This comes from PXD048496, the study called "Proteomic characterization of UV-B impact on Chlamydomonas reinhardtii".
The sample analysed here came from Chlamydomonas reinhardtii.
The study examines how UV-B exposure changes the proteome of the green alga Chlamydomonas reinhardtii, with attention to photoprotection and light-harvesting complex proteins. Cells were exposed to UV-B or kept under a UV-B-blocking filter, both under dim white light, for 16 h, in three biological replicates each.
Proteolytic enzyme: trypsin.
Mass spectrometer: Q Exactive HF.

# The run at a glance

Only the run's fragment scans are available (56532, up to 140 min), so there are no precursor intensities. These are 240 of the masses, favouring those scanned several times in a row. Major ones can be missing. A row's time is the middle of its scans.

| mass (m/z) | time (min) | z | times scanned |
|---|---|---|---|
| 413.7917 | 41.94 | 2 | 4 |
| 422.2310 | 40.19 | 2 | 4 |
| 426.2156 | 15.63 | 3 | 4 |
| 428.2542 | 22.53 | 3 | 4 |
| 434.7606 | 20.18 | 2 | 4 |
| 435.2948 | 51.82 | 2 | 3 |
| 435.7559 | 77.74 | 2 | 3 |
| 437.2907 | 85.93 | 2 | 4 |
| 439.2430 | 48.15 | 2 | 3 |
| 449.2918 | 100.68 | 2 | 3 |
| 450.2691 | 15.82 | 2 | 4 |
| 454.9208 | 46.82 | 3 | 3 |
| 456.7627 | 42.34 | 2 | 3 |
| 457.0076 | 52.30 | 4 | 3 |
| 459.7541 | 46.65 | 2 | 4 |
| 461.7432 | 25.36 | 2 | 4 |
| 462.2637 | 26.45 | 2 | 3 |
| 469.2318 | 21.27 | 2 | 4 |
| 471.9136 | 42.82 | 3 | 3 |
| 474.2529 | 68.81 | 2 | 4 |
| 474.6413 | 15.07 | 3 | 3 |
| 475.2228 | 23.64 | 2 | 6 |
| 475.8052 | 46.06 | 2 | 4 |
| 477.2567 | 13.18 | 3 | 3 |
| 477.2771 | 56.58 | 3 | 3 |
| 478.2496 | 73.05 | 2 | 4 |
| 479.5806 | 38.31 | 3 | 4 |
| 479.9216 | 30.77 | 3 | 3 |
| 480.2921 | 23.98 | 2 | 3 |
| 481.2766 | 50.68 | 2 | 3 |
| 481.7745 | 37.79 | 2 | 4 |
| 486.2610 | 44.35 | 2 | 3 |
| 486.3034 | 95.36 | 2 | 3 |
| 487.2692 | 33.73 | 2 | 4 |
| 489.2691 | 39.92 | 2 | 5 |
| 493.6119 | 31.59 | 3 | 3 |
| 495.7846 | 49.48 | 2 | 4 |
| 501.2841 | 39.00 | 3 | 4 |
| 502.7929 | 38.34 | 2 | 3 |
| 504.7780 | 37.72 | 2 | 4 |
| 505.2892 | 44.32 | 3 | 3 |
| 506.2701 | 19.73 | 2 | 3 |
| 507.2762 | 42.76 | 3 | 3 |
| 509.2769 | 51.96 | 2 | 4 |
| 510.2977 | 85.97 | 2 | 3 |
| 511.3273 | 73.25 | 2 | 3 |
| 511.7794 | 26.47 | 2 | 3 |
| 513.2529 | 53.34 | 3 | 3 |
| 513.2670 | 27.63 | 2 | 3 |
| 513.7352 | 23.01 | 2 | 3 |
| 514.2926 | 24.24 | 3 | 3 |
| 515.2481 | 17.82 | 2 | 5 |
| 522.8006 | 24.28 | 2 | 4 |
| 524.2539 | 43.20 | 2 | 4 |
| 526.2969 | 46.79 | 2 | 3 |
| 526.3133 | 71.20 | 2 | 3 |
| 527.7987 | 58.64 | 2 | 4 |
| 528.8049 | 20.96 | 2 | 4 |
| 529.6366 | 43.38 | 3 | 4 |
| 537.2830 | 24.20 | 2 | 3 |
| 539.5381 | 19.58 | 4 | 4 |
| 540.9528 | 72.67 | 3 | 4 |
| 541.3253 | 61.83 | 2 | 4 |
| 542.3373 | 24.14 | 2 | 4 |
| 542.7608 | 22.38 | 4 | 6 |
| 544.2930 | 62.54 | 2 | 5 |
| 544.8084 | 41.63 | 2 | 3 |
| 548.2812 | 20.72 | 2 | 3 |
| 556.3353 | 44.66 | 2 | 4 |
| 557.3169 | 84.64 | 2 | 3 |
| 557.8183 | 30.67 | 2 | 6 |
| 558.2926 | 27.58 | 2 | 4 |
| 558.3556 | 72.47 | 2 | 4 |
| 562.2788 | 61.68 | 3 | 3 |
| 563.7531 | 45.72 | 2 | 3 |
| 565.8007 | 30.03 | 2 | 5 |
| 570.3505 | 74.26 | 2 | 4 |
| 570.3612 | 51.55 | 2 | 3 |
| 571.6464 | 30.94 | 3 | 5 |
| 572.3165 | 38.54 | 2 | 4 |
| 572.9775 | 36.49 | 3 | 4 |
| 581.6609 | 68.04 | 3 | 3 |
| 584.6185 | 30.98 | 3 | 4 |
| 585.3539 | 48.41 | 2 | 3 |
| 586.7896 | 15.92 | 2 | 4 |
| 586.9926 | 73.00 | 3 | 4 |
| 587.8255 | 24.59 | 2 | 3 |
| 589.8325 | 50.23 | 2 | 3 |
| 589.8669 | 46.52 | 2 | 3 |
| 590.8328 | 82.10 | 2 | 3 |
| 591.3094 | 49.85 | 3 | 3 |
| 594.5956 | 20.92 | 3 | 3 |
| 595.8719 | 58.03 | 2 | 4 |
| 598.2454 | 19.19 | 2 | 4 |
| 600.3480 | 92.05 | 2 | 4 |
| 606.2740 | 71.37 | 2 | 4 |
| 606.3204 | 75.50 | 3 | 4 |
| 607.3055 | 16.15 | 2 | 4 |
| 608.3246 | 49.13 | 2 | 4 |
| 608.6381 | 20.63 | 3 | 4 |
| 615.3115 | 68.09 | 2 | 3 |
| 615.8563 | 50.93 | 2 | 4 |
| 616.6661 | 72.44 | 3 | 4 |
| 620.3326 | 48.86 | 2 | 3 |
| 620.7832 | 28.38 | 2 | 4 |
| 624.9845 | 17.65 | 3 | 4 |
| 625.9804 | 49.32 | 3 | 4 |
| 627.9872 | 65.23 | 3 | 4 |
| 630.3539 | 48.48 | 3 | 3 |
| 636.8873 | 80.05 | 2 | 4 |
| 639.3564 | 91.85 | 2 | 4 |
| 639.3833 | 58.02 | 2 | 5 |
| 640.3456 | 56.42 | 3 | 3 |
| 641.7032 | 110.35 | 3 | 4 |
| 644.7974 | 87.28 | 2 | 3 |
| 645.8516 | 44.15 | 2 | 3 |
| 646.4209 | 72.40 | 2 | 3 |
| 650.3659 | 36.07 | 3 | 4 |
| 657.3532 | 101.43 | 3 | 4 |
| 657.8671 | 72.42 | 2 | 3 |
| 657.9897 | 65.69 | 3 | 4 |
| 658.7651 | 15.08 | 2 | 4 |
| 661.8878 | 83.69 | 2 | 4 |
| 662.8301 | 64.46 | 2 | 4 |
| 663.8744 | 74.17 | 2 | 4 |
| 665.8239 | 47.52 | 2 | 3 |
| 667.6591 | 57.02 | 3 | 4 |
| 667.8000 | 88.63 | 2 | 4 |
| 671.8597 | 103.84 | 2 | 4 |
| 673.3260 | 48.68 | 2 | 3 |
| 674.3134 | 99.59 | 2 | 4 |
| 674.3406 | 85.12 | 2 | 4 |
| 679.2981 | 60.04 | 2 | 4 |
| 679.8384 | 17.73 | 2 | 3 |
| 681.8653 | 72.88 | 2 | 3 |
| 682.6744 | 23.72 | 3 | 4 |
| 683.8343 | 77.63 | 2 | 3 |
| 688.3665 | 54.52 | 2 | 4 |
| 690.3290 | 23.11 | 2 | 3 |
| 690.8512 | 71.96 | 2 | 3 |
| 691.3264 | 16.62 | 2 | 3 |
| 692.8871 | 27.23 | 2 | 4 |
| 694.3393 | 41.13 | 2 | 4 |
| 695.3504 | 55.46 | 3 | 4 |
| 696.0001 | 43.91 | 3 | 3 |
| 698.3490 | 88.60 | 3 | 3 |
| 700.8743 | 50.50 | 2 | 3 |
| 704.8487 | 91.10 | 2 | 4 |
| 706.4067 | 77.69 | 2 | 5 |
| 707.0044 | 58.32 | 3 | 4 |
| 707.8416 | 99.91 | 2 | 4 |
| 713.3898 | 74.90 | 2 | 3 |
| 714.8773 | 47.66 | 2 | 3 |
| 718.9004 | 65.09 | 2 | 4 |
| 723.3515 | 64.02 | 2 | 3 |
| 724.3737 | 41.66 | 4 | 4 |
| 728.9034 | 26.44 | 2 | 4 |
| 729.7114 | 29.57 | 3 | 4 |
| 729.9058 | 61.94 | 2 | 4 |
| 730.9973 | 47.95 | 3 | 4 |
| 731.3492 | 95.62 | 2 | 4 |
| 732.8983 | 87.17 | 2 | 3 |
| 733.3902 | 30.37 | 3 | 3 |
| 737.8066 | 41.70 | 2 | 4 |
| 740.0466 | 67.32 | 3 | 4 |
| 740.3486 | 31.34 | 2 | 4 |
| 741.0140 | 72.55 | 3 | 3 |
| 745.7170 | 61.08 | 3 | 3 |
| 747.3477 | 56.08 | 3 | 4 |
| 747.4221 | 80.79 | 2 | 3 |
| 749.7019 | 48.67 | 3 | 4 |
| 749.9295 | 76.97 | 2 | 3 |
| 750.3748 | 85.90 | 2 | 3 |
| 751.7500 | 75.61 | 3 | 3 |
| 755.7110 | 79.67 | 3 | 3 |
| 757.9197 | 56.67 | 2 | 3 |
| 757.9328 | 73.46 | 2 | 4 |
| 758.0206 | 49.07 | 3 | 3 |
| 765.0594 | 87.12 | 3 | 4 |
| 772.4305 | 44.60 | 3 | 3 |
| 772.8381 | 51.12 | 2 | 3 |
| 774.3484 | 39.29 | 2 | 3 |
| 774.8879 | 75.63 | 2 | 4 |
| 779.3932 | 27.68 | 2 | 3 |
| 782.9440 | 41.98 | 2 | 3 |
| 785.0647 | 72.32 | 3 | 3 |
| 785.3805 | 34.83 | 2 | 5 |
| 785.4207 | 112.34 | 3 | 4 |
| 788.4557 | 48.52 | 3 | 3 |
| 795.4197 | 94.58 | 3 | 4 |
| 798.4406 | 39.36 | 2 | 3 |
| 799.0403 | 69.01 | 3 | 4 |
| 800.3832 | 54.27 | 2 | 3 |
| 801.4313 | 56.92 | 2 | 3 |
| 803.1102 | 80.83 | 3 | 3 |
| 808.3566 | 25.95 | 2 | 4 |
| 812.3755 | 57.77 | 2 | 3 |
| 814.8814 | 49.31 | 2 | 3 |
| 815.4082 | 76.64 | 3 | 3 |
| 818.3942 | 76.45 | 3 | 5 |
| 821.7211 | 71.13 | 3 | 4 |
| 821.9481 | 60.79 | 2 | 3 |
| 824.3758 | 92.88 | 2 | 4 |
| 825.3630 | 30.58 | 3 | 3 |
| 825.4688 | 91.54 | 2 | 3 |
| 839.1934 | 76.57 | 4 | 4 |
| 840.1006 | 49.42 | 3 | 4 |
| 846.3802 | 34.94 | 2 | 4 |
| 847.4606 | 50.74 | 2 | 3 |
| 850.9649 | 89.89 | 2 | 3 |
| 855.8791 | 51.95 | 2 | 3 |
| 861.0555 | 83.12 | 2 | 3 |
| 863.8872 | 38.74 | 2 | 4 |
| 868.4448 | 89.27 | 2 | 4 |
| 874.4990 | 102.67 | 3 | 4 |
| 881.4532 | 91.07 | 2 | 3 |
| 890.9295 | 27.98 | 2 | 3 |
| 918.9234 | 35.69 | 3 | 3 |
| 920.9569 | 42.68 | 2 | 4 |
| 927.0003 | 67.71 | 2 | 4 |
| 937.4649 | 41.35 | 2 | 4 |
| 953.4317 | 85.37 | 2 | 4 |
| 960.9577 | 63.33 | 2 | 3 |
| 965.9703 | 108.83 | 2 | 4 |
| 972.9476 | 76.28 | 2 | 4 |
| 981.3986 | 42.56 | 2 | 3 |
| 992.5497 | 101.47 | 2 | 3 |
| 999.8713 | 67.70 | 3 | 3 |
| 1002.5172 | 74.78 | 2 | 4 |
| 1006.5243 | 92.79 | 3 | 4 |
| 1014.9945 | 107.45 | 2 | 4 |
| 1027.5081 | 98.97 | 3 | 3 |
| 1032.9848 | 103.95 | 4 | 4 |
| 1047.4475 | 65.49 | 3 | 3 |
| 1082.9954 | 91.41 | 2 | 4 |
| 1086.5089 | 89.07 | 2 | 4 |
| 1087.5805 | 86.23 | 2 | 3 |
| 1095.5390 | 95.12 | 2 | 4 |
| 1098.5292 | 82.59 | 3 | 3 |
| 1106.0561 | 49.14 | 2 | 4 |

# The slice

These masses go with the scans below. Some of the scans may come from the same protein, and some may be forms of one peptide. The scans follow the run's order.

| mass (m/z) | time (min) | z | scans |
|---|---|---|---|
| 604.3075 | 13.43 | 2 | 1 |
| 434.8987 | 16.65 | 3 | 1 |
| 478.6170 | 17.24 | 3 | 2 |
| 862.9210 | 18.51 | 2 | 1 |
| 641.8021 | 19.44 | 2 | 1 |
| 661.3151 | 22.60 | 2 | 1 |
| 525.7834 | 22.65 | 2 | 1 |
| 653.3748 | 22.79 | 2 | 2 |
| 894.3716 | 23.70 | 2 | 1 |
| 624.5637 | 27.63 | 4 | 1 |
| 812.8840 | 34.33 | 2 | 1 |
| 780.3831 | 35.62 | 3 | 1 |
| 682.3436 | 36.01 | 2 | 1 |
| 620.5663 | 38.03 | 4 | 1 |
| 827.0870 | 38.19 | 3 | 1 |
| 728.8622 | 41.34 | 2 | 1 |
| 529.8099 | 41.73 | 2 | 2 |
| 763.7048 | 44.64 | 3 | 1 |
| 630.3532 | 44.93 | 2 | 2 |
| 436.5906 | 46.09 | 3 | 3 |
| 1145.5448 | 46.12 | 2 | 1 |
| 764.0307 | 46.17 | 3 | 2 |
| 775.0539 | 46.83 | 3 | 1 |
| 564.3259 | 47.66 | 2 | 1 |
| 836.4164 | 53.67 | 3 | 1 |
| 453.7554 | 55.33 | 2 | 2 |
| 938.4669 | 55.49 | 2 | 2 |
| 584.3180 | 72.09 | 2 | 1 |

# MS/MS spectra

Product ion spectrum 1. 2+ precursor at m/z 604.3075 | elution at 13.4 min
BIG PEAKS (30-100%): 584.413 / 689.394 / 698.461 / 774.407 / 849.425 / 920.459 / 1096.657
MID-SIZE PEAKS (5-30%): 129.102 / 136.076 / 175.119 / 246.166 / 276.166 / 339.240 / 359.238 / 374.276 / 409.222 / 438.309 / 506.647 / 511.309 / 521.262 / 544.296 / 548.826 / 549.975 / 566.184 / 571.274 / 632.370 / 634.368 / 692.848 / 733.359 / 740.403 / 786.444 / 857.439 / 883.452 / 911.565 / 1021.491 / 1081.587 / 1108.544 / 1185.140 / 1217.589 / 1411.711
Assigned peaks: 175.119 y1; 359.238 y3; 632.370 y6; 689.394 y7; 849.425 y8; 920.459 y9; 1021.491 y10; 1108.544 y11
Candidate: VSTAC[Carbamidomethyl]GSSVLAR
ID confidence: 99%
Runners-up: none close
Source protein: FAD dependent oxidoreductase domain-containing protein (CHLRE_06g310950v5, A0A2K3DRP2)

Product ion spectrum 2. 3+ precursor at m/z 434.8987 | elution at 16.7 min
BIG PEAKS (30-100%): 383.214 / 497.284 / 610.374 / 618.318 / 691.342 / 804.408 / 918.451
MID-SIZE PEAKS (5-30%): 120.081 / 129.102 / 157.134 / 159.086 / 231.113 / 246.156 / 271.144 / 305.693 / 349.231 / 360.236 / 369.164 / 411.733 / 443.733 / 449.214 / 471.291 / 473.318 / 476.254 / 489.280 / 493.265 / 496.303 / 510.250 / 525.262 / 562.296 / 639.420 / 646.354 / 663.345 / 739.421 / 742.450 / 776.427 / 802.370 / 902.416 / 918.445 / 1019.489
Assigned peaks: 360.236 y3; 489.280 y4; 618.318 y5; 804.408 y6; 918.445 y7; 1019.489 y8; 510.250 y8^2; 157.134 a2
Candidate: ALVTNWEEGKR
ID confidence: 99%
Runners-up: none close
Source protein: DUF7605 domain-containing protein (CHLRE_06g278087v5, A0A2K3DNT0)
Likely also present: YRELELIHAR (3+, m/z 433.91): 246.156 y2; 383.214 y3; 449.214 b3; 496.303 y4; 562.296 b4; 691.342 b5

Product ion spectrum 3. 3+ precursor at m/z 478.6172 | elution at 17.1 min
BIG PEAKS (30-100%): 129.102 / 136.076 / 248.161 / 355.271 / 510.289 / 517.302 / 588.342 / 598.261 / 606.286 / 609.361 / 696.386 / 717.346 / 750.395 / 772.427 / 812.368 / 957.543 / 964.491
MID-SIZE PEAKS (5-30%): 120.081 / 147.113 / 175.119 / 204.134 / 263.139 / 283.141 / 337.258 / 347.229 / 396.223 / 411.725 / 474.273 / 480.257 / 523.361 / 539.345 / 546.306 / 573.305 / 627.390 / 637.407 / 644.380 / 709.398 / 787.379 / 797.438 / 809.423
Assigned peaks: 147.113 y1; 248.161 y2; 347.229 y3; 510.289 y4; 609.361 y5; 696.386 y6; 797.438 y7; 355.271 b3; 523.361 b5; 637.407 b6; 129.102 y1-H2O; 337.258 b3-H2O; 263.139 VY internal; 283.141 PAN internal; 396.223 LPAN internal; 136.076 Imm-Y
Candidate: KILPANTSVYVTK
ID confidence: 99%
Runners-up: none close
Source protein: Uncharacterized protein (CHLRE_06g272850v5, A8HVP7)

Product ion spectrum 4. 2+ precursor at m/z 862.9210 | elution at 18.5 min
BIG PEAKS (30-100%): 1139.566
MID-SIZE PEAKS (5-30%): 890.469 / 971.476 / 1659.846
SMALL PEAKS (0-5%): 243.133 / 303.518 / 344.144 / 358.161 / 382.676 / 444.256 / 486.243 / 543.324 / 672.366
Assigned peaks: 444.256 y4; 543.324 y5; 672.366 y6; 971.476 y9; 486.243 y9^2; 1139.566 y11; 243.133 b2; 358.161 b3; 344.144 EDV internal
Candidate: LEDVEPAPSDEVPATR
ID confidence: 90%
Runners-up: none close
Source protein: PROP1-like PPR domain-containing protein (CHLRE_06g298300v5, A0A2K3DQS0)

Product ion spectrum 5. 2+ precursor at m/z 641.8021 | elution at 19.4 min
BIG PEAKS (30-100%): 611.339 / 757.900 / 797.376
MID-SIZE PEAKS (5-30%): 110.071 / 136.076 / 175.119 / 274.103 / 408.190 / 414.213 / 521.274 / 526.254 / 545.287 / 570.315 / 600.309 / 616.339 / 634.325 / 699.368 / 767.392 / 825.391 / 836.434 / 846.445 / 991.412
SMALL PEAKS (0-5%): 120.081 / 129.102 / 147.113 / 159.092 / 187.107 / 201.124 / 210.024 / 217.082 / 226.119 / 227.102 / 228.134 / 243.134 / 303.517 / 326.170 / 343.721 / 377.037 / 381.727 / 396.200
Assigned peaks: 147.113 y1; 408.190 y3; 521.274 y4; 846.445 y7; 217.082 b2; 274.103 b3; 129.102 y1-H2O; 136.076 Imm-Y
Candidate: SEGYPEVIC[Carbamidomethyl]TK
ID confidence: 90%
Runners-up: none close
Source protein: ribose-phosphate diphosphokinase (CHLRE_09g394550v5, A0A2K3DD97)

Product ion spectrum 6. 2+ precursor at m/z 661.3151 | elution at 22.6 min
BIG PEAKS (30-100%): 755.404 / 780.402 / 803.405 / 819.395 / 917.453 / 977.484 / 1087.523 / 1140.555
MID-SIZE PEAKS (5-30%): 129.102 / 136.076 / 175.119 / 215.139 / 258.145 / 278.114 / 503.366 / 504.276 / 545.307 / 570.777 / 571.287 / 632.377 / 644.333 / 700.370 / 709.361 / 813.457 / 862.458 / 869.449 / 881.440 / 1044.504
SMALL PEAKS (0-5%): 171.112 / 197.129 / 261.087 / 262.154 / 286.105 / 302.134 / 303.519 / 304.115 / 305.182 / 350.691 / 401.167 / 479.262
Assigned peaks: 175.119 y1; 709.361 y6; 780.402 y7; 881.440 y8; 1044.504 y9; 278.114 b2; 1140.555 y10-H2O; 570.777 y10-H2O^2; 261.087 b2-NH3; 136.076 Imm-Y
Candidate: YNYTASLYNGR
ID confidence: 98%
Runners-up: none close
Source protein: Coatomer subunit epsilon (CHLRE_13g592450v5, A8IWB5)

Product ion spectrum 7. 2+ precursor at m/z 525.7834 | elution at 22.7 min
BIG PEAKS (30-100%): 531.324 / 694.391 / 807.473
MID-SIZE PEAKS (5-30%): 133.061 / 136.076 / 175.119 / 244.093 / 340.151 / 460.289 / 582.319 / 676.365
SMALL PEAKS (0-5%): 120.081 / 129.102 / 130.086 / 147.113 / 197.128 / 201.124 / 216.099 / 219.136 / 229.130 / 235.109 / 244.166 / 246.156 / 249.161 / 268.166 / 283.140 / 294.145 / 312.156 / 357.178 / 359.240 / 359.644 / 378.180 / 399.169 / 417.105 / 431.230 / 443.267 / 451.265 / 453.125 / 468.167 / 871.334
Assigned peaks: 175.119 y1; 246.156 y2; 359.240 y3; 460.289 y4; 531.324 y5; 694.391 y6; 807.473 y7; 244.093 b2; 357.178 b3; 229.130 y2-NH3; 443.267 y4-NH3; 340.151 b3-NH3; 216.099 a2; 235.109 YA internal; 136.076 Imm-Y
Candidate: DQLYATIAR
ID confidence: 99%
Runners-up: none close
Source protein: Uncharacterized protein (CHLRE_06g272850v5, A8HVP7)

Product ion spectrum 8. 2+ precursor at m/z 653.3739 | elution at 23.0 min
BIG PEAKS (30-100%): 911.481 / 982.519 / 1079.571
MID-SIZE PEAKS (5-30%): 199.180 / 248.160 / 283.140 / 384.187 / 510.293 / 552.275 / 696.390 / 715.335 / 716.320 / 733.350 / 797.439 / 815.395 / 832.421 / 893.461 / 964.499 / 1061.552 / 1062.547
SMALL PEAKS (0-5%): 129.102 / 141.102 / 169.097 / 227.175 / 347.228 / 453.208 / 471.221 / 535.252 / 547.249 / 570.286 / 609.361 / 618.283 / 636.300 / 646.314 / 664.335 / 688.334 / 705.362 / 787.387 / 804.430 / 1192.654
Relative to scan 3, the neutral mass is about 128.10 Da lighter. Recurring here: that scan's y2, y3, y4, y5, y6 and y7. Shifted by that mass: scan 3's b3 to 227.175 (b2 here).
Assigned peaks: 248.160 y2; 347.228 y3; 510.293 y4; 609.361 y5; 696.390 y6; 797.439 y7; 911.481 y8; 982.519 y9; 1079.571 y10; 1192.654 y11; 227.175 b2; 129.102 y1-H2O; 964.499 y9-H2O; 1061.552 y10-H2O; 1062.547 y10-NH3; 199.180 a2; 141.102 PA-CO internal; 169.097 PA internal; 283.140 PAN internal; 384.187 PANT internal; 471.221 PANTS internal; 570.286 PANTSV internal
Candidate: ILPANTSVYVTK
ID confidence: 99%
Runners-up: none close
Source protein: Uncharacterized protein (CHLRE_06g272850v5, A8HVP7)

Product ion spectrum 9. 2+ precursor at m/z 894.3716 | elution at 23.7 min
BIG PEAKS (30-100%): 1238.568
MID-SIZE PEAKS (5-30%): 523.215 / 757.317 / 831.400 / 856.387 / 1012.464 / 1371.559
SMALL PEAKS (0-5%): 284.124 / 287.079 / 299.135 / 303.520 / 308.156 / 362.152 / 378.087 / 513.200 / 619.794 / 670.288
Assigned peaks: 523.215 y4; 670.288 y5; 757.317 y6; 856.387 y7; 1012.464 y9; 1238.568 y11; 619.794 y11^2; 284.124 PEG internal; 378.087 GC[Carbamidomethyl]C[Carbamidomethyl] internal
Candidate: TAGC[Carbamidomethyl]C[Carbamidomethyl]PEGVVSFC[Carbamidomethyl]SEK
ID confidence: 90%
Runners-up: none close
Source protein: Pherophorin domain-containing protein (CHLRE_11g468359v5, A0A2K3D849)

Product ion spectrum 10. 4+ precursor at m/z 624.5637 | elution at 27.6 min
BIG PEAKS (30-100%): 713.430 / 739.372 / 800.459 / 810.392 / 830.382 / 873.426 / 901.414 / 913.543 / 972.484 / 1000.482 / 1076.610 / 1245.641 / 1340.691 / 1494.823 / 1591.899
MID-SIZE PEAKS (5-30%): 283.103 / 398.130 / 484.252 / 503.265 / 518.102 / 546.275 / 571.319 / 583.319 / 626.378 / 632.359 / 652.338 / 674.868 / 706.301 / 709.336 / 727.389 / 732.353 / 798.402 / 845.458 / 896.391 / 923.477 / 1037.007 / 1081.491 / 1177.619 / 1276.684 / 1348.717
Assigned peaks: 713.430 y6; 800.459 y7; 913.543 y8; 1076.610 y9; 1348.717 y12; 674.868 y12^2; 484.252 b4; 583.319 b5; 830.382 b7; 901.414 b8; 1000.482 b9; 739.372 y13-H2O^2; 652.338 b6-H2O; 873.426 a8
Candidate: RPTEVSC[Carbamidomethyl]AVM[Oxidation]SGQYLSPAELKR
ID confidence: 90%
Runners-up: none close
Source protein: Uncharacterized protein (CHLRE_06g272850v5, A8HVP7)

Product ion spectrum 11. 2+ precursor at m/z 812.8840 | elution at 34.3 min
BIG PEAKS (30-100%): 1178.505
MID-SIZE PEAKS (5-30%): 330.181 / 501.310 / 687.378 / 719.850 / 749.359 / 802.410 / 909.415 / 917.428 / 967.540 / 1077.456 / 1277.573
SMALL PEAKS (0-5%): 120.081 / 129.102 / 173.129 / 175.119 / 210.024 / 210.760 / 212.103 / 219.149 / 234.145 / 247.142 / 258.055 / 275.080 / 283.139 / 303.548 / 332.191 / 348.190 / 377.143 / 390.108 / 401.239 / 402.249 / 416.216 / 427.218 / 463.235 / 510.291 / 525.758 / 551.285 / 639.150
Assigned peaks: 175.119 y1; 402.249 y3; 501.310 y4; 687.378 y6; 802.410 y7; 917.428 y8; 1077.456 y9; 1178.505 y10; 1277.573 y11; 348.190 b3; 330.181 b3-H2O; 173.129 a2; 219.149 FV-CO internal; 247.142 FV internal; 120.081 Imm-F
Candidate: VTFVTC[Carbamidomethyl]DDADVINR
ID confidence: 99%
Runners-up: none close
Source protein: CBM20 domain-containing protein (CHLRE_17g719900v5, A0A2K3CQ83)

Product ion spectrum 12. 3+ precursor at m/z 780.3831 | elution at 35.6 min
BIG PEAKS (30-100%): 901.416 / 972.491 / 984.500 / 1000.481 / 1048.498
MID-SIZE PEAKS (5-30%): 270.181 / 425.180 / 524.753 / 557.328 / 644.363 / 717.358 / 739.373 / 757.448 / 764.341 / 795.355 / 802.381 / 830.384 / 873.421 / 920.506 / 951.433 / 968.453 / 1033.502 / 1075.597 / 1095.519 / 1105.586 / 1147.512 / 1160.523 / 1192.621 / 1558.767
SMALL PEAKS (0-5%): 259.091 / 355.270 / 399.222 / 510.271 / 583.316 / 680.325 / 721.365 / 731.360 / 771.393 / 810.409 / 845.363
Relative to scan 10, the neutral mass is about 156.10 Da lighter. Recurring here: scan 10's b5, b7, b8 and b9. Shifted by that mass: that scan's y6 to 557.328 (y5 here), y7 to 644.363 (y6 here), y8 to 757.448 (y7 here), y9 to 920.506 (y8 here), y12 to 1192.621 (y11 here).
Assigned peaks: 557.328 y5; 644.363 y6; 757.448 y7; 920.506 y8; 1105.586 y10; 1192.621 y11; 583.316 b5; 830.384 b7; 901.416 b8; 1000.481 b9; 1147.512 b10; 802.381 a7; 873.421 a8; 972.491 a9
Candidate: RPTEVSC[Carbamidomethyl]AVM[Oxidation]SGQYLSPAELK
ID confidence: 99%
Runners-up: none close
Source protein: Uncharacterized protein (CHLRE_06g272850v5, A8HVP7)

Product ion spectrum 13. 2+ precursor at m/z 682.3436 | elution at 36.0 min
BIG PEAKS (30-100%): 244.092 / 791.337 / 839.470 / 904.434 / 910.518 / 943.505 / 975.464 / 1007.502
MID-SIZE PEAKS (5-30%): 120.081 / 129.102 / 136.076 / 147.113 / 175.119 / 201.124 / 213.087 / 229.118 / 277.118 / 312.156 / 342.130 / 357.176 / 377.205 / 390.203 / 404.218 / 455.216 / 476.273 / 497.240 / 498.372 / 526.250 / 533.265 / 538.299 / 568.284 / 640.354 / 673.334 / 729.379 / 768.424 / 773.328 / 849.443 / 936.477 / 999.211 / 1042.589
Assigned peaks: 147.113 y1; 849.443 y7; 936.477 y8; 1007.502 y9; 244.092 b3; 357.176 b4; 791.337 b8; 129.102 y1-H2O; 943.505 y9-CH4SO; 497.240 b6-H2O; 773.328 b8-H2O; 673.334 precursor-H2O^2
Candidate: DAGLASM[Oxidation]EEAILK
ID confidence: 99%
Runners-up: none close
Source protein: Serine/threonine-protein kinase stt7, chloroplastic (STT7, Q84V18)

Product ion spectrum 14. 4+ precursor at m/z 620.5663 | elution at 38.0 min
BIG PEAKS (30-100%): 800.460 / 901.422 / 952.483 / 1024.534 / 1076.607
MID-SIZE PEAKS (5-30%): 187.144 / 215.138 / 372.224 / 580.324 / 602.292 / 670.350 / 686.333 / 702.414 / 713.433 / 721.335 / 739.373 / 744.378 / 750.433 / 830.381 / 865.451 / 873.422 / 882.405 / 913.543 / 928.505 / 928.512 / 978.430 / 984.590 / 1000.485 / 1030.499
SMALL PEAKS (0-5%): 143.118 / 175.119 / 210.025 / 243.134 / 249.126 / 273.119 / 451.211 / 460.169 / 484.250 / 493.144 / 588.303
Relative to scan 10, this peptide measures about 15.99 Da lighter. The peaks in common include that scan's b4, b7, b8, b9, y6, y7, y8 and y9.
Assigned peaks: 175.119 y1; 713.433 y6; 800.460 y7; 913.543 y8; 1076.607 y9; 484.250 b4; 670.350 b6; 830.381 b7; 901.422 b8; 451.211 b8^2; 1000.485 b9; 873.422 a8; 273.119 SGQ internal
Candidate: RPTEVSC[Carbamidomethyl]AVMSGQYLSPAELKR
ID confidence: 90%
Runners-up: none close
Source protein: Uncharacterized protein (CHLRE_06g272850v5, A8HVP7)

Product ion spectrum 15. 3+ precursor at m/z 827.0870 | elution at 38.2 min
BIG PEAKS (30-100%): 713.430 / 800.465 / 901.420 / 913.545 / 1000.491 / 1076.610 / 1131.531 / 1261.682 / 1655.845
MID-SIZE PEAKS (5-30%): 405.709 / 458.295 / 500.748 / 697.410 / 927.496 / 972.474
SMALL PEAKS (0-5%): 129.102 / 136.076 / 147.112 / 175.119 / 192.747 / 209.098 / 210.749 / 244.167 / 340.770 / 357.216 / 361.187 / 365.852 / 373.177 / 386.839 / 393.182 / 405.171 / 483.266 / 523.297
The same neutral mass as scan 14, in a different charge state and at about the same time. Shared peaks include that scan's b8, b9, y1, y6, y7, y8 and y9.
Assigned peaks: 175.119 y1; 713.430 y6; 357.216 y6^2; 800.465 y7; 913.545 y8; 1076.610 y9; 1261.682 y11; 901.420 b8; 1000.491 b9; 500.748 b9^2; 1131.531 b10; 136.076 Imm-Y
Candidate: RPTEVSC[Carbamidomethyl]AVMSGQYLSPAELKR
ID confidence: 90%
Runners-up: none close
Source protein: Uncharacterized protein (CHLRE_06g272850v5, A8HVP7)

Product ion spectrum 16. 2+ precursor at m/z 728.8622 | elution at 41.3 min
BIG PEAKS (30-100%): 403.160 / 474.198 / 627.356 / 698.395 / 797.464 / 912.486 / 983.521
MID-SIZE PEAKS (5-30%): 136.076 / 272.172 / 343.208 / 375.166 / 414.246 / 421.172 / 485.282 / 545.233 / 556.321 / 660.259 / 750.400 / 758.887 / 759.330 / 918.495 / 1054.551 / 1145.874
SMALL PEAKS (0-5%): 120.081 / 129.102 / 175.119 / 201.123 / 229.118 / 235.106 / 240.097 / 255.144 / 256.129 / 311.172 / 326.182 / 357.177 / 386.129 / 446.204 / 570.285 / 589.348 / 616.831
Assigned peaks: 175.119 y1; 272.172 y2; 343.208 y3; 414.246 y4; 485.282 y5; 556.321 y6; 627.356 y7; 698.395 y8; 797.464 y9; 912.486 y10; 983.521 y11; 1054.551 y12; 240.097 b2; 403.160 b3; 474.198 b4; 545.233 b5; 660.259 b6; 759.330 b7; 255.144 y2-NH3; 326.182 y3-NH3; 386.129 b3-NH3; 375.166 a3; 446.204 a4; 235.106 YA internal; 311.172 AAAP internal; 357.177 AADV internal; 421.172 YAAD internal; 136.076 Imm-Y
Candidate: [Gln->pyro-Glu]-QQYAADVAAAAAAPR
ID confidence: 99%
Runners-up: none close
Source protein: Pre-mRNA-processing factor 19 (CHLRE_02g073650v5, A8I9S6)

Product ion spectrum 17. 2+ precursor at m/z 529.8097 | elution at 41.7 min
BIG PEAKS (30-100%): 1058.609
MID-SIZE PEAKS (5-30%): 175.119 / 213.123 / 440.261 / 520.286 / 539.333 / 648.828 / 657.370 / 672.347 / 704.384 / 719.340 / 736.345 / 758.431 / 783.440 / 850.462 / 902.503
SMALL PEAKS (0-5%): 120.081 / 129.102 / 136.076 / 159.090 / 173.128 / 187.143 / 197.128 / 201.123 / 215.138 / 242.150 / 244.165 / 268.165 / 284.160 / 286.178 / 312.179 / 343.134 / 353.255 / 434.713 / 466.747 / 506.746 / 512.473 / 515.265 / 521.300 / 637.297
Assigned peaks: 175.119 y1; 520.286 y4; 284.160 b3; 440.261 b4; 539.333 b5; 758.431 y6-NH3; 521.300 precursor-NH3^2; 1058.609 precursor; 120.081 Imm-F
Candidate: [Formyl]-AAIRVPFTR
ID confidence: 80%
Runners-up: none close
Source protein: Uncharacterized protein (CHLRE_13g573400v5, A8HSV0), if the peptide is right

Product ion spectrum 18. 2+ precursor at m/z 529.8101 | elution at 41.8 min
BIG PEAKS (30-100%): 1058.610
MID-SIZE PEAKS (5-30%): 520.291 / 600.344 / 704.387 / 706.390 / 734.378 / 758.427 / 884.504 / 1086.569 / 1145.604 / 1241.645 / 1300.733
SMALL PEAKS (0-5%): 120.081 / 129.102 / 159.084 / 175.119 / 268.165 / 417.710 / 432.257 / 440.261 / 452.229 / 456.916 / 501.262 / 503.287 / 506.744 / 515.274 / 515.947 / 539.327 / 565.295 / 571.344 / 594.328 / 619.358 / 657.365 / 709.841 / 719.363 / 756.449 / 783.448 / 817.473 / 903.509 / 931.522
Assigned peaks: 175.119 y1; 520.291 y4; 619.358 y5; 440.261 b4; 539.327 b5; 783.448 b7; 884.504 b8; 758.427 y6-NH3; 1058.610 precursor; 120.081 Imm-F
Candidate: [Formyl]-AAIRVPFTR
ID confidence: 30%
Runners-up: none close
Source protein: Uncharacterized protein (CHLRE_13g573400v5, A8HSV0), if the peptide is right

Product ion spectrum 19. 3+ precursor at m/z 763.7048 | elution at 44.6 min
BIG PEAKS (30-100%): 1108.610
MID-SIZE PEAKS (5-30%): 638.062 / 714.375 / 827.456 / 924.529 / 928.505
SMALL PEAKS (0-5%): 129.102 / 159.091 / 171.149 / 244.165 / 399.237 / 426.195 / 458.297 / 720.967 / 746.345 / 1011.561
Assigned peaks: 244.165 y2; 714.375 y7; 827.456 y8; 928.505 y9; 129.102 y1-H2O; 171.149 a2; 159.091 Imm-W
Candidate: VVDTTNDASSGAGWTIGENGLPK
ID confidence: 60%
Runners-up: none close
Source protein: Uncharacterized protein (CHLRE_13g573400v5, A8HSV0), if the peptide is right

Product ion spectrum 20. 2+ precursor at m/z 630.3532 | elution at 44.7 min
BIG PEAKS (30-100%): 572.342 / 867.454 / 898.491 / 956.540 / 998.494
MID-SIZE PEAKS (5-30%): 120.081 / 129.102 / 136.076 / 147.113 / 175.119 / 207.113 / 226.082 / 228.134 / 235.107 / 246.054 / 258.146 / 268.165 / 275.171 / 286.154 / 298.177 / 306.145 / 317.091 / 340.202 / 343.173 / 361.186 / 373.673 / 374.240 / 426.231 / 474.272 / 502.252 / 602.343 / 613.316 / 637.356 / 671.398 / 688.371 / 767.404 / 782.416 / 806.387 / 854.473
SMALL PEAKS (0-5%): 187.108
Assigned peaks: 147.113 y1; 275.171 y2; 374.240 y3; 572.342 y5; 671.398 y6; 956.540 y9; 361.186 b3; 474.272 b4; 688.371 b6; 129.102 y1-H2O; 258.146 y2-NH3; 286.154 b2-H2O; 343.173 b3-H2O; 767.404 b7-H2O; 298.177 VPT internal; 426.231 PTVQ internal; 120.081 Imm-F
Candidate: [Formyl]-FKGLDVPTVQK
ID confidence: 85%
Runners-up: none close
Source protein: Uncharacterized protein (CHLRE_06g272850v5, A8HVP7)

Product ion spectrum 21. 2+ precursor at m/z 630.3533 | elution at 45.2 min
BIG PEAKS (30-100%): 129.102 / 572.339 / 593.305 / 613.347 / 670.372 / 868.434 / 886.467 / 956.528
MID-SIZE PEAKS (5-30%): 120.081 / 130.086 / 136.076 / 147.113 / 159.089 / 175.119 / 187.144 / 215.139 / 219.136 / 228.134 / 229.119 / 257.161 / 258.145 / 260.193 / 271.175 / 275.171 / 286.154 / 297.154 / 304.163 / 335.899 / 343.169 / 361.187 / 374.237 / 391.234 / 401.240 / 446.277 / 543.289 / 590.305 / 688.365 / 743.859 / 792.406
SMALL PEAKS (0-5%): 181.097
The same precursor as scan 20. The peaks in common include scan 20's b3, b6, y1, y2, y3 and y5.
Assigned peaks: 147.113 y1; 275.171 y2; 374.237 y3; 572.339 y5; 304.163 b2; 361.187 b3; 688.365 b6; 886.467 b8; 129.102 y1-H2O; 130.086 y1-NH3; 257.161 y2-H2O; 258.145 y2-NH3; 286.154 b2-H2O; 228.134 VQ internal; 229.119 LD internal; 120.081 Imm-F
Candidate: [Formyl]-FKGLDVPTVQK
ID confidence: 85%
Runners-up: none close
Source protein: Uncharacterized protein (CHLRE_06g272850v5, A8HVP7)

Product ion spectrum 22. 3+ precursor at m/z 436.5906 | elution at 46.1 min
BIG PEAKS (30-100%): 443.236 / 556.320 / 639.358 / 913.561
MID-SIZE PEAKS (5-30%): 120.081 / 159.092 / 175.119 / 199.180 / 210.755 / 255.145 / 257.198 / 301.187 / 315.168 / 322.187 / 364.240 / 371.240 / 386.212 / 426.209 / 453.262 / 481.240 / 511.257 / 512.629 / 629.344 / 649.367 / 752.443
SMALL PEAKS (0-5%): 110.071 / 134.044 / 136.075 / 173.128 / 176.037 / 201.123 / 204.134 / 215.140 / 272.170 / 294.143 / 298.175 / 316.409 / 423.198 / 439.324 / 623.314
Assigned peaks: 175.119 y1; 272.170 y2; 386.212 y4; 443.236 y5; 556.320 y6; 639.358 b5; 752.443 b6; 255.145 y2-NH3; 426.209 y5-NH3; 322.187 b3-H2O; 453.262 b8-NH3^2; 159.092 Imm-W
Candidate: KPNLWLLGGGPR
ID confidence: 99%
Runners-up: none close
Source protein: Uncharacterized protein (CHLRE_09g402100v5, A8J1J3)

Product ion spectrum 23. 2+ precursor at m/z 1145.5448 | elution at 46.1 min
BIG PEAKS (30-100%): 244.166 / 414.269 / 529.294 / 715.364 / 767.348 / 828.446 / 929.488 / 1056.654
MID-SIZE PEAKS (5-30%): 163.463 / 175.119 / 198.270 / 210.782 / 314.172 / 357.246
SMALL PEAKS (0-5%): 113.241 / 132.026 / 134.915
Assigned peaks: 244.166 y2; 357.246 y3; 414.269 y4; 529.294 y5; 715.364 y7; 828.446 y8; 929.488 y9; 314.172 b3
Candidate: VVDTTNDASSGAGWTIGEN[Deamidated]GLPK
ID confidence: 90%
Runners-up: none close
Source protein: Uncharacterized protein (CHLRE_13g573400v5, A8HSV0)

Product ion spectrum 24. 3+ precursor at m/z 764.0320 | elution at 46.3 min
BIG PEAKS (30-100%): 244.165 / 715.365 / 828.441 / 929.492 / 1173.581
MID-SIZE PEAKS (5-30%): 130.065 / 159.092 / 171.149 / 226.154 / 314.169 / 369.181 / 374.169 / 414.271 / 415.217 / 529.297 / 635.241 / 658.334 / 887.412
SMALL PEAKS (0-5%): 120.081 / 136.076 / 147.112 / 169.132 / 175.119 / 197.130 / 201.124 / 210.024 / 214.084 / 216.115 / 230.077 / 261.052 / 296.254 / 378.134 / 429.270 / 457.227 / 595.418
Same neutral mass as scan 23, in a different charge state and at about the same time. The peaks in common include that scan's b3, y2, y4, y5, y7, y8 and y9.
Assigned peaks: 147.112 y1; 244.165 y2; 414.271 y4; 529.297 y5; 658.334 y6; 715.365 y7; 828.441 y8; 929.492 y9; 314.169 b3; 415.217 b4; 226.154 y2-H2O; 171.149 a2; 230.077 ND internal; 159.092 Imm-W
Candidate: VVDTTNDASSGAGWTIGEN[Deamidated]GLPK
ID confidence: 90%
Runners-up: none close
Source protein: Uncharacterized protein (CHLRE_13g573400v5, A8HSV0)

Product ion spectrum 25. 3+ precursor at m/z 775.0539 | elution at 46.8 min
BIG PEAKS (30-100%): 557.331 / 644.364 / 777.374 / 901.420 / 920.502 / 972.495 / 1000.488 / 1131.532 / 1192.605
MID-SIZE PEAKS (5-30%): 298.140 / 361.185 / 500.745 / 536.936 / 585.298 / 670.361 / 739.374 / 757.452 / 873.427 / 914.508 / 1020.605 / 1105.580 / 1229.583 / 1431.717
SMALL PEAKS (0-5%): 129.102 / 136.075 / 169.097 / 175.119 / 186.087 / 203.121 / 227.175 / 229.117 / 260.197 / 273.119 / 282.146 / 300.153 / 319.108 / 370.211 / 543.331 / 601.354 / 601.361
Relative to scan 12, this peptide measures about 15.99 Da lighter. Recurring here: that scan's b8, b9, y5, y6, y7, y8, y10 and y11. Moved by the same mass: scan 12's b10 to 1131.532.
Assigned peaks: 260.197 y2; 557.331 y5; 644.364 y6; 757.452 y7; 920.502 y8; 1105.580 y10; 1192.605 y11; 670.361 b6; 901.420 b8; 1000.488 b9; 500.745 b9^2; 1131.532 b10; 129.102 y1-H2O; 873.427 a8; 972.495 a9; 169.097 PA internal; 186.087 GQ internal; 229.117 EV internal; 273.119 SGQ internal; 298.140 PAE internal; 319.108 SC[Carbamidomethyl]A internal; 136.075 Imm-Y
Candidate: RPTEVSC[Carbamidomethyl]AVMSGQYLSPAELK
ID confidence: 99%
Runners-up: none close
Source protein: Uncharacterized protein (CHLRE_06g272850v5, A8HVP7)

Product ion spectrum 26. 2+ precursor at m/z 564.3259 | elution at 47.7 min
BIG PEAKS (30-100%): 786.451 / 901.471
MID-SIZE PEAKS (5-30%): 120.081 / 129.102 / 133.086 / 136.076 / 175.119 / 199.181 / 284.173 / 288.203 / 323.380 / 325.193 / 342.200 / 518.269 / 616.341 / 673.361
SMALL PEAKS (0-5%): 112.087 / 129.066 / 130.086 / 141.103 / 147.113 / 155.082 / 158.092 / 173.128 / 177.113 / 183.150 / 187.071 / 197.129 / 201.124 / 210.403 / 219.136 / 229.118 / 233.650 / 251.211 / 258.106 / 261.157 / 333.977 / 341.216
Assigned peaks: 175.119 y1; 288.203 y2; 616.341 y6; 673.361 y7; 786.451 y8; 901.471 y9; 342.200 b3; 158.092 y1-NH3; 199.181 a2; 129.066 GA internal; 187.071 AD internal; 201.124 ID-CO internal; 229.118 ID internal; 258.106 AAD internal; 112.087 Imm-R-NH3
Candidate: LIDLGAAADLR
ID confidence: 99%
Runners-up: none close
Source protein: Serine/threonine-protein kinase stt7, chloroplastic (STT7, Q84V18)

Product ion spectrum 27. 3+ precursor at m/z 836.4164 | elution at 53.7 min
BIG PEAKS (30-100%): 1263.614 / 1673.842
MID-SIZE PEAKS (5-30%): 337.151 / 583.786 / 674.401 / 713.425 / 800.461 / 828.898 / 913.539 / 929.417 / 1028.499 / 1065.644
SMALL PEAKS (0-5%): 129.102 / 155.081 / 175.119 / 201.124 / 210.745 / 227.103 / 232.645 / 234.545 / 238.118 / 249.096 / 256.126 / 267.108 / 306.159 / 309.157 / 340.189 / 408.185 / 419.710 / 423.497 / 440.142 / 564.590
Assigned peaks: 175.119 y1; 713.425 y6; 800.461 y7; 913.539 y8; 306.159 b5^2; 929.417 b8; 1028.499 b9
Candidate: [Formyl]-RPTEVSC[Carbamidomethyl]AVMSGQYLSPAELKR
ID confidence: 30%
Runners-up: none close
Source protein: Uncharacterized protein (CHLRE_06g272850v5, A8HVP7), if the peptide is right

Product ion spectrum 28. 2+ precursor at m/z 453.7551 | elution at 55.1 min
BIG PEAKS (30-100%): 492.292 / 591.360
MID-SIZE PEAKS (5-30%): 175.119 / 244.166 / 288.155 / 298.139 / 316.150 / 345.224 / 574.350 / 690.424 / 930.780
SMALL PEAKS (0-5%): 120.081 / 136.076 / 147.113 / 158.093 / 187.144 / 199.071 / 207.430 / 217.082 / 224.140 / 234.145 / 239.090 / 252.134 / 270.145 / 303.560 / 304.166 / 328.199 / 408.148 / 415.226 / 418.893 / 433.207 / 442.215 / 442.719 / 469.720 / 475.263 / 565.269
Assigned peaks: 175.119 y1; 345.224 y3; 492.292 y4; 591.360 y5; 690.424 y6; 217.082 b2; 316.150 b3; 158.093 y1-NH3; 328.199 y3-NH3; 475.263 y4-NH3; 199.071 b2-H2O; 298.139 b3-H2O; 288.155 a3; 304.166 VFG internal; 120.081 Imm-F
Candidate: [Formyl]-STVVFGLR
ID confidence: 90%
Runners-up: none close
Source protein: Uncharacterized protein (CHLRE_06g272850v5, A8HVP7)

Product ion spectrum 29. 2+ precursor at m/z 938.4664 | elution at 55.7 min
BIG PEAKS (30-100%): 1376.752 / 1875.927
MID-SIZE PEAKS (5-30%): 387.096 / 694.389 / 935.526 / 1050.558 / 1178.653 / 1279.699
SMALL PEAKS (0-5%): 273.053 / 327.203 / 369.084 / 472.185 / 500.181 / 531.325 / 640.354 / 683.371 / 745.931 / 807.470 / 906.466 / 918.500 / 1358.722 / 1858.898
Against scan 7, this peptide measures about 825.37 Da heavier. The peaks in common include scan 7's y5, y6 and y7.
Assigned peaks: 531.325 y5; 694.389 y6; 807.470 y7; 935.526 y8; 1050.558 y9; 1178.653 y10; 1279.699 y11; 640.354 y11^2; 1376.752 y12; 273.053 b2; 387.096 b3; 500.181 b4; 918.500 y8-NH3; 369.084 b3-H2O; 472.185 a4; 1875.927 precursor; 327.203 PTK internal; 683.371 PTKDQL internal
Candidate: C[Pyro-carbamidomethyl]ENLPTKDQLYATIAR
ID confidence: 75%
Runners-up: none close
Source protein: Uncharacterized protein (CHLRE_06g272850v5, A8HVP7), if the peptide is right

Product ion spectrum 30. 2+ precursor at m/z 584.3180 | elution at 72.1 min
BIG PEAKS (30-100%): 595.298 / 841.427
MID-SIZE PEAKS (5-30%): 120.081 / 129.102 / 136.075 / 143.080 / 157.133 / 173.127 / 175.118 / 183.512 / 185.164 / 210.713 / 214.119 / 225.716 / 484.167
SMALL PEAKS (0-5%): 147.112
Assigned peaks: 175.118 y1; 595.298 y4; 841.427 y6; 143.080 b2; 214.119 b3; 120.081 Imm-F; 136.075 Imm-Y
Candidate: AAALFVWAYR
ID confidence: 99%
Runners-up: none close
Source protein: Uncharacterized protein (CHLRE_11g476351v5, A0A2K3CVJ8)

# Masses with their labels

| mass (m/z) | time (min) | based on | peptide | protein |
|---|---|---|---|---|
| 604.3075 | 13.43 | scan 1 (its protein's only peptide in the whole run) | VSTAC[Carbamidomethyl]GSSVLAR | FAD dependent oxidoreductase domain-containing protein (A0A2K3DRP2) (rests on one peptide) |
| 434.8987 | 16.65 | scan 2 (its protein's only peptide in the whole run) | ALVTNWEEGKR | DUF7605 domain-containing protein (A0A2K3DNT0) (rests on one peptide) |
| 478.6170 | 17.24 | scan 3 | KILPANTSVYVTK | Uncharacterized protein (A8HVP7) |
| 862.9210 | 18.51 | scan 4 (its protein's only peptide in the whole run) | LEDVEPAPSDEVPATR | PROP1-like PPR domain-containing protein (A0A2K3DQS0) (rests on one peptide) |
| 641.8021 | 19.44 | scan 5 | SEGYPEVIC[Carbamidomethyl]TK | ribose-phosphate diphosphokinase (A0A2K3DD97) |
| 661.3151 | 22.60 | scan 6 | YNYTASLYNGR | Coatomer subunit epsilon (A8IWB5) |
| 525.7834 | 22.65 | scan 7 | DQLYATIAR | Uncharacterized protein (A8HVP7) |
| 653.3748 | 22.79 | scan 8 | ILPANTSVYVTK | Uncharacterized protein (A8HVP7) |
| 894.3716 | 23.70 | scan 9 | TAGC[Carbamidomethyl]C[Carbamidomethyl]PEGVVSFC[Carbamidomethyl]SEK | Pherophorin domain-containing protein (A0A2K3D849) |
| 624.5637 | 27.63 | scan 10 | RPTEVSC[Carbamidomethyl]AVM[Oxidation]SGQYLSPAELKR | Uncharacterized protein (A8HVP7) |
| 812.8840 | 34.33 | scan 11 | VTFVTC[Carbamidomethyl]DDADVINR | CBM20 domain-containing protein (A0A2K3CQ83) |
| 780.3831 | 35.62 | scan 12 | RPTEVSC[Carbamidomethyl]AVM[Oxidation]SGQYLSPAELK | Uncharacterized protein (A8HVP7) |
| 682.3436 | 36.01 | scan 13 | DAGLASM[Oxidation]EEAILK | STT7 |
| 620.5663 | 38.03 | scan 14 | RPTEVSC[Carbamidomethyl]AVMSGQYLSPAELKR | Uncharacterized protein (A8HVP7) |
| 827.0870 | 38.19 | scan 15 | RPTEVSC[Carbamidomethyl]AVMSGQYLSPAELKR | Uncharacterized protein (A8HVP7) |
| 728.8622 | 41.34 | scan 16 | [Gln->pyro-Glu]-QQYAADVAAAAAAPR | Pre-mRNA-processing factor 19 (A8I9S6) |
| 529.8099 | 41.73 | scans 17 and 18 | [Formyl]-AAIRVPFTR (uncertain) | Uncharacterized protein (A8HSV0), if the peptide is right |
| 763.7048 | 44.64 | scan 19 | VVDTTNDASSGAGWTIGENGLPK (uncertain) | Uncharacterized protein (A8HSV0), if the peptide is right |
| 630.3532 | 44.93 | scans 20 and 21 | [Formyl]-FKGLDVPTVQK | Uncharacterized protein (A8HVP7) |
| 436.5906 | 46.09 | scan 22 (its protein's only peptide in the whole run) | KPNLWLLGGGPR | Uncharacterized protein (A8J1J3) (rests on one peptide) |
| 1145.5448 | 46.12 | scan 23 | VVDTTNDASSGAGWTIGEN[Deamidated]GLPK | Uncharacterized protein (A8HSV0) |
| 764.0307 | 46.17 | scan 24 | VVDTTNDASSGAGWTIGEN[Deamidated]GLPK | Uncharacterized protein (A8HSV0) |
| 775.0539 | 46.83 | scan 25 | RPTEVSC[Carbamidomethyl]AVMSGQYLSPAELK | Uncharacterized protein (A8HVP7) |
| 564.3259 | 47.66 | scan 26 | LIDLGAAADLR | STT7 |
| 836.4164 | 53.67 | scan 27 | [Formyl]-RPTEVSC[Carbamidomethyl]AVMSGQYLSPAELKR (only a guess) | Uncharacterized protein (A8HVP7), if the peptide is right |
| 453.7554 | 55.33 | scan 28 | [Formyl]-STVVFGLR | Uncharacterized protein (A8HVP7) |
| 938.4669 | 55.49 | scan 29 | C[Pyro-carbamidomethyl]ENLPTKDQLYATIAR (uncertain) | Uncharacterized protein (A8HVP7), if the peptide is right |
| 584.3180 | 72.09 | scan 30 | AAALFVWAYR | Uncharacterized protein (A0A2K3CVJ8) |

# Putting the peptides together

- Scans 3, 7, 8, 10, 12, 14, 15, 20, 21, 25 and 28: 7 peptides of Uncharacterized protein (CHLRE_06g272850v5, A8HVP7). These scans cover residues 55-73, 76-88, 154-175 and 183-191 of its 235 residues. Scans 27 and 29 may belong here too.
- Scans 13 and 26: 2 peptides of Serine/threonine-protein kinase stt7, chloroplastic (STT7, Q84V18). These scans cover residues 319-329 and 528-540 of its 754 residues.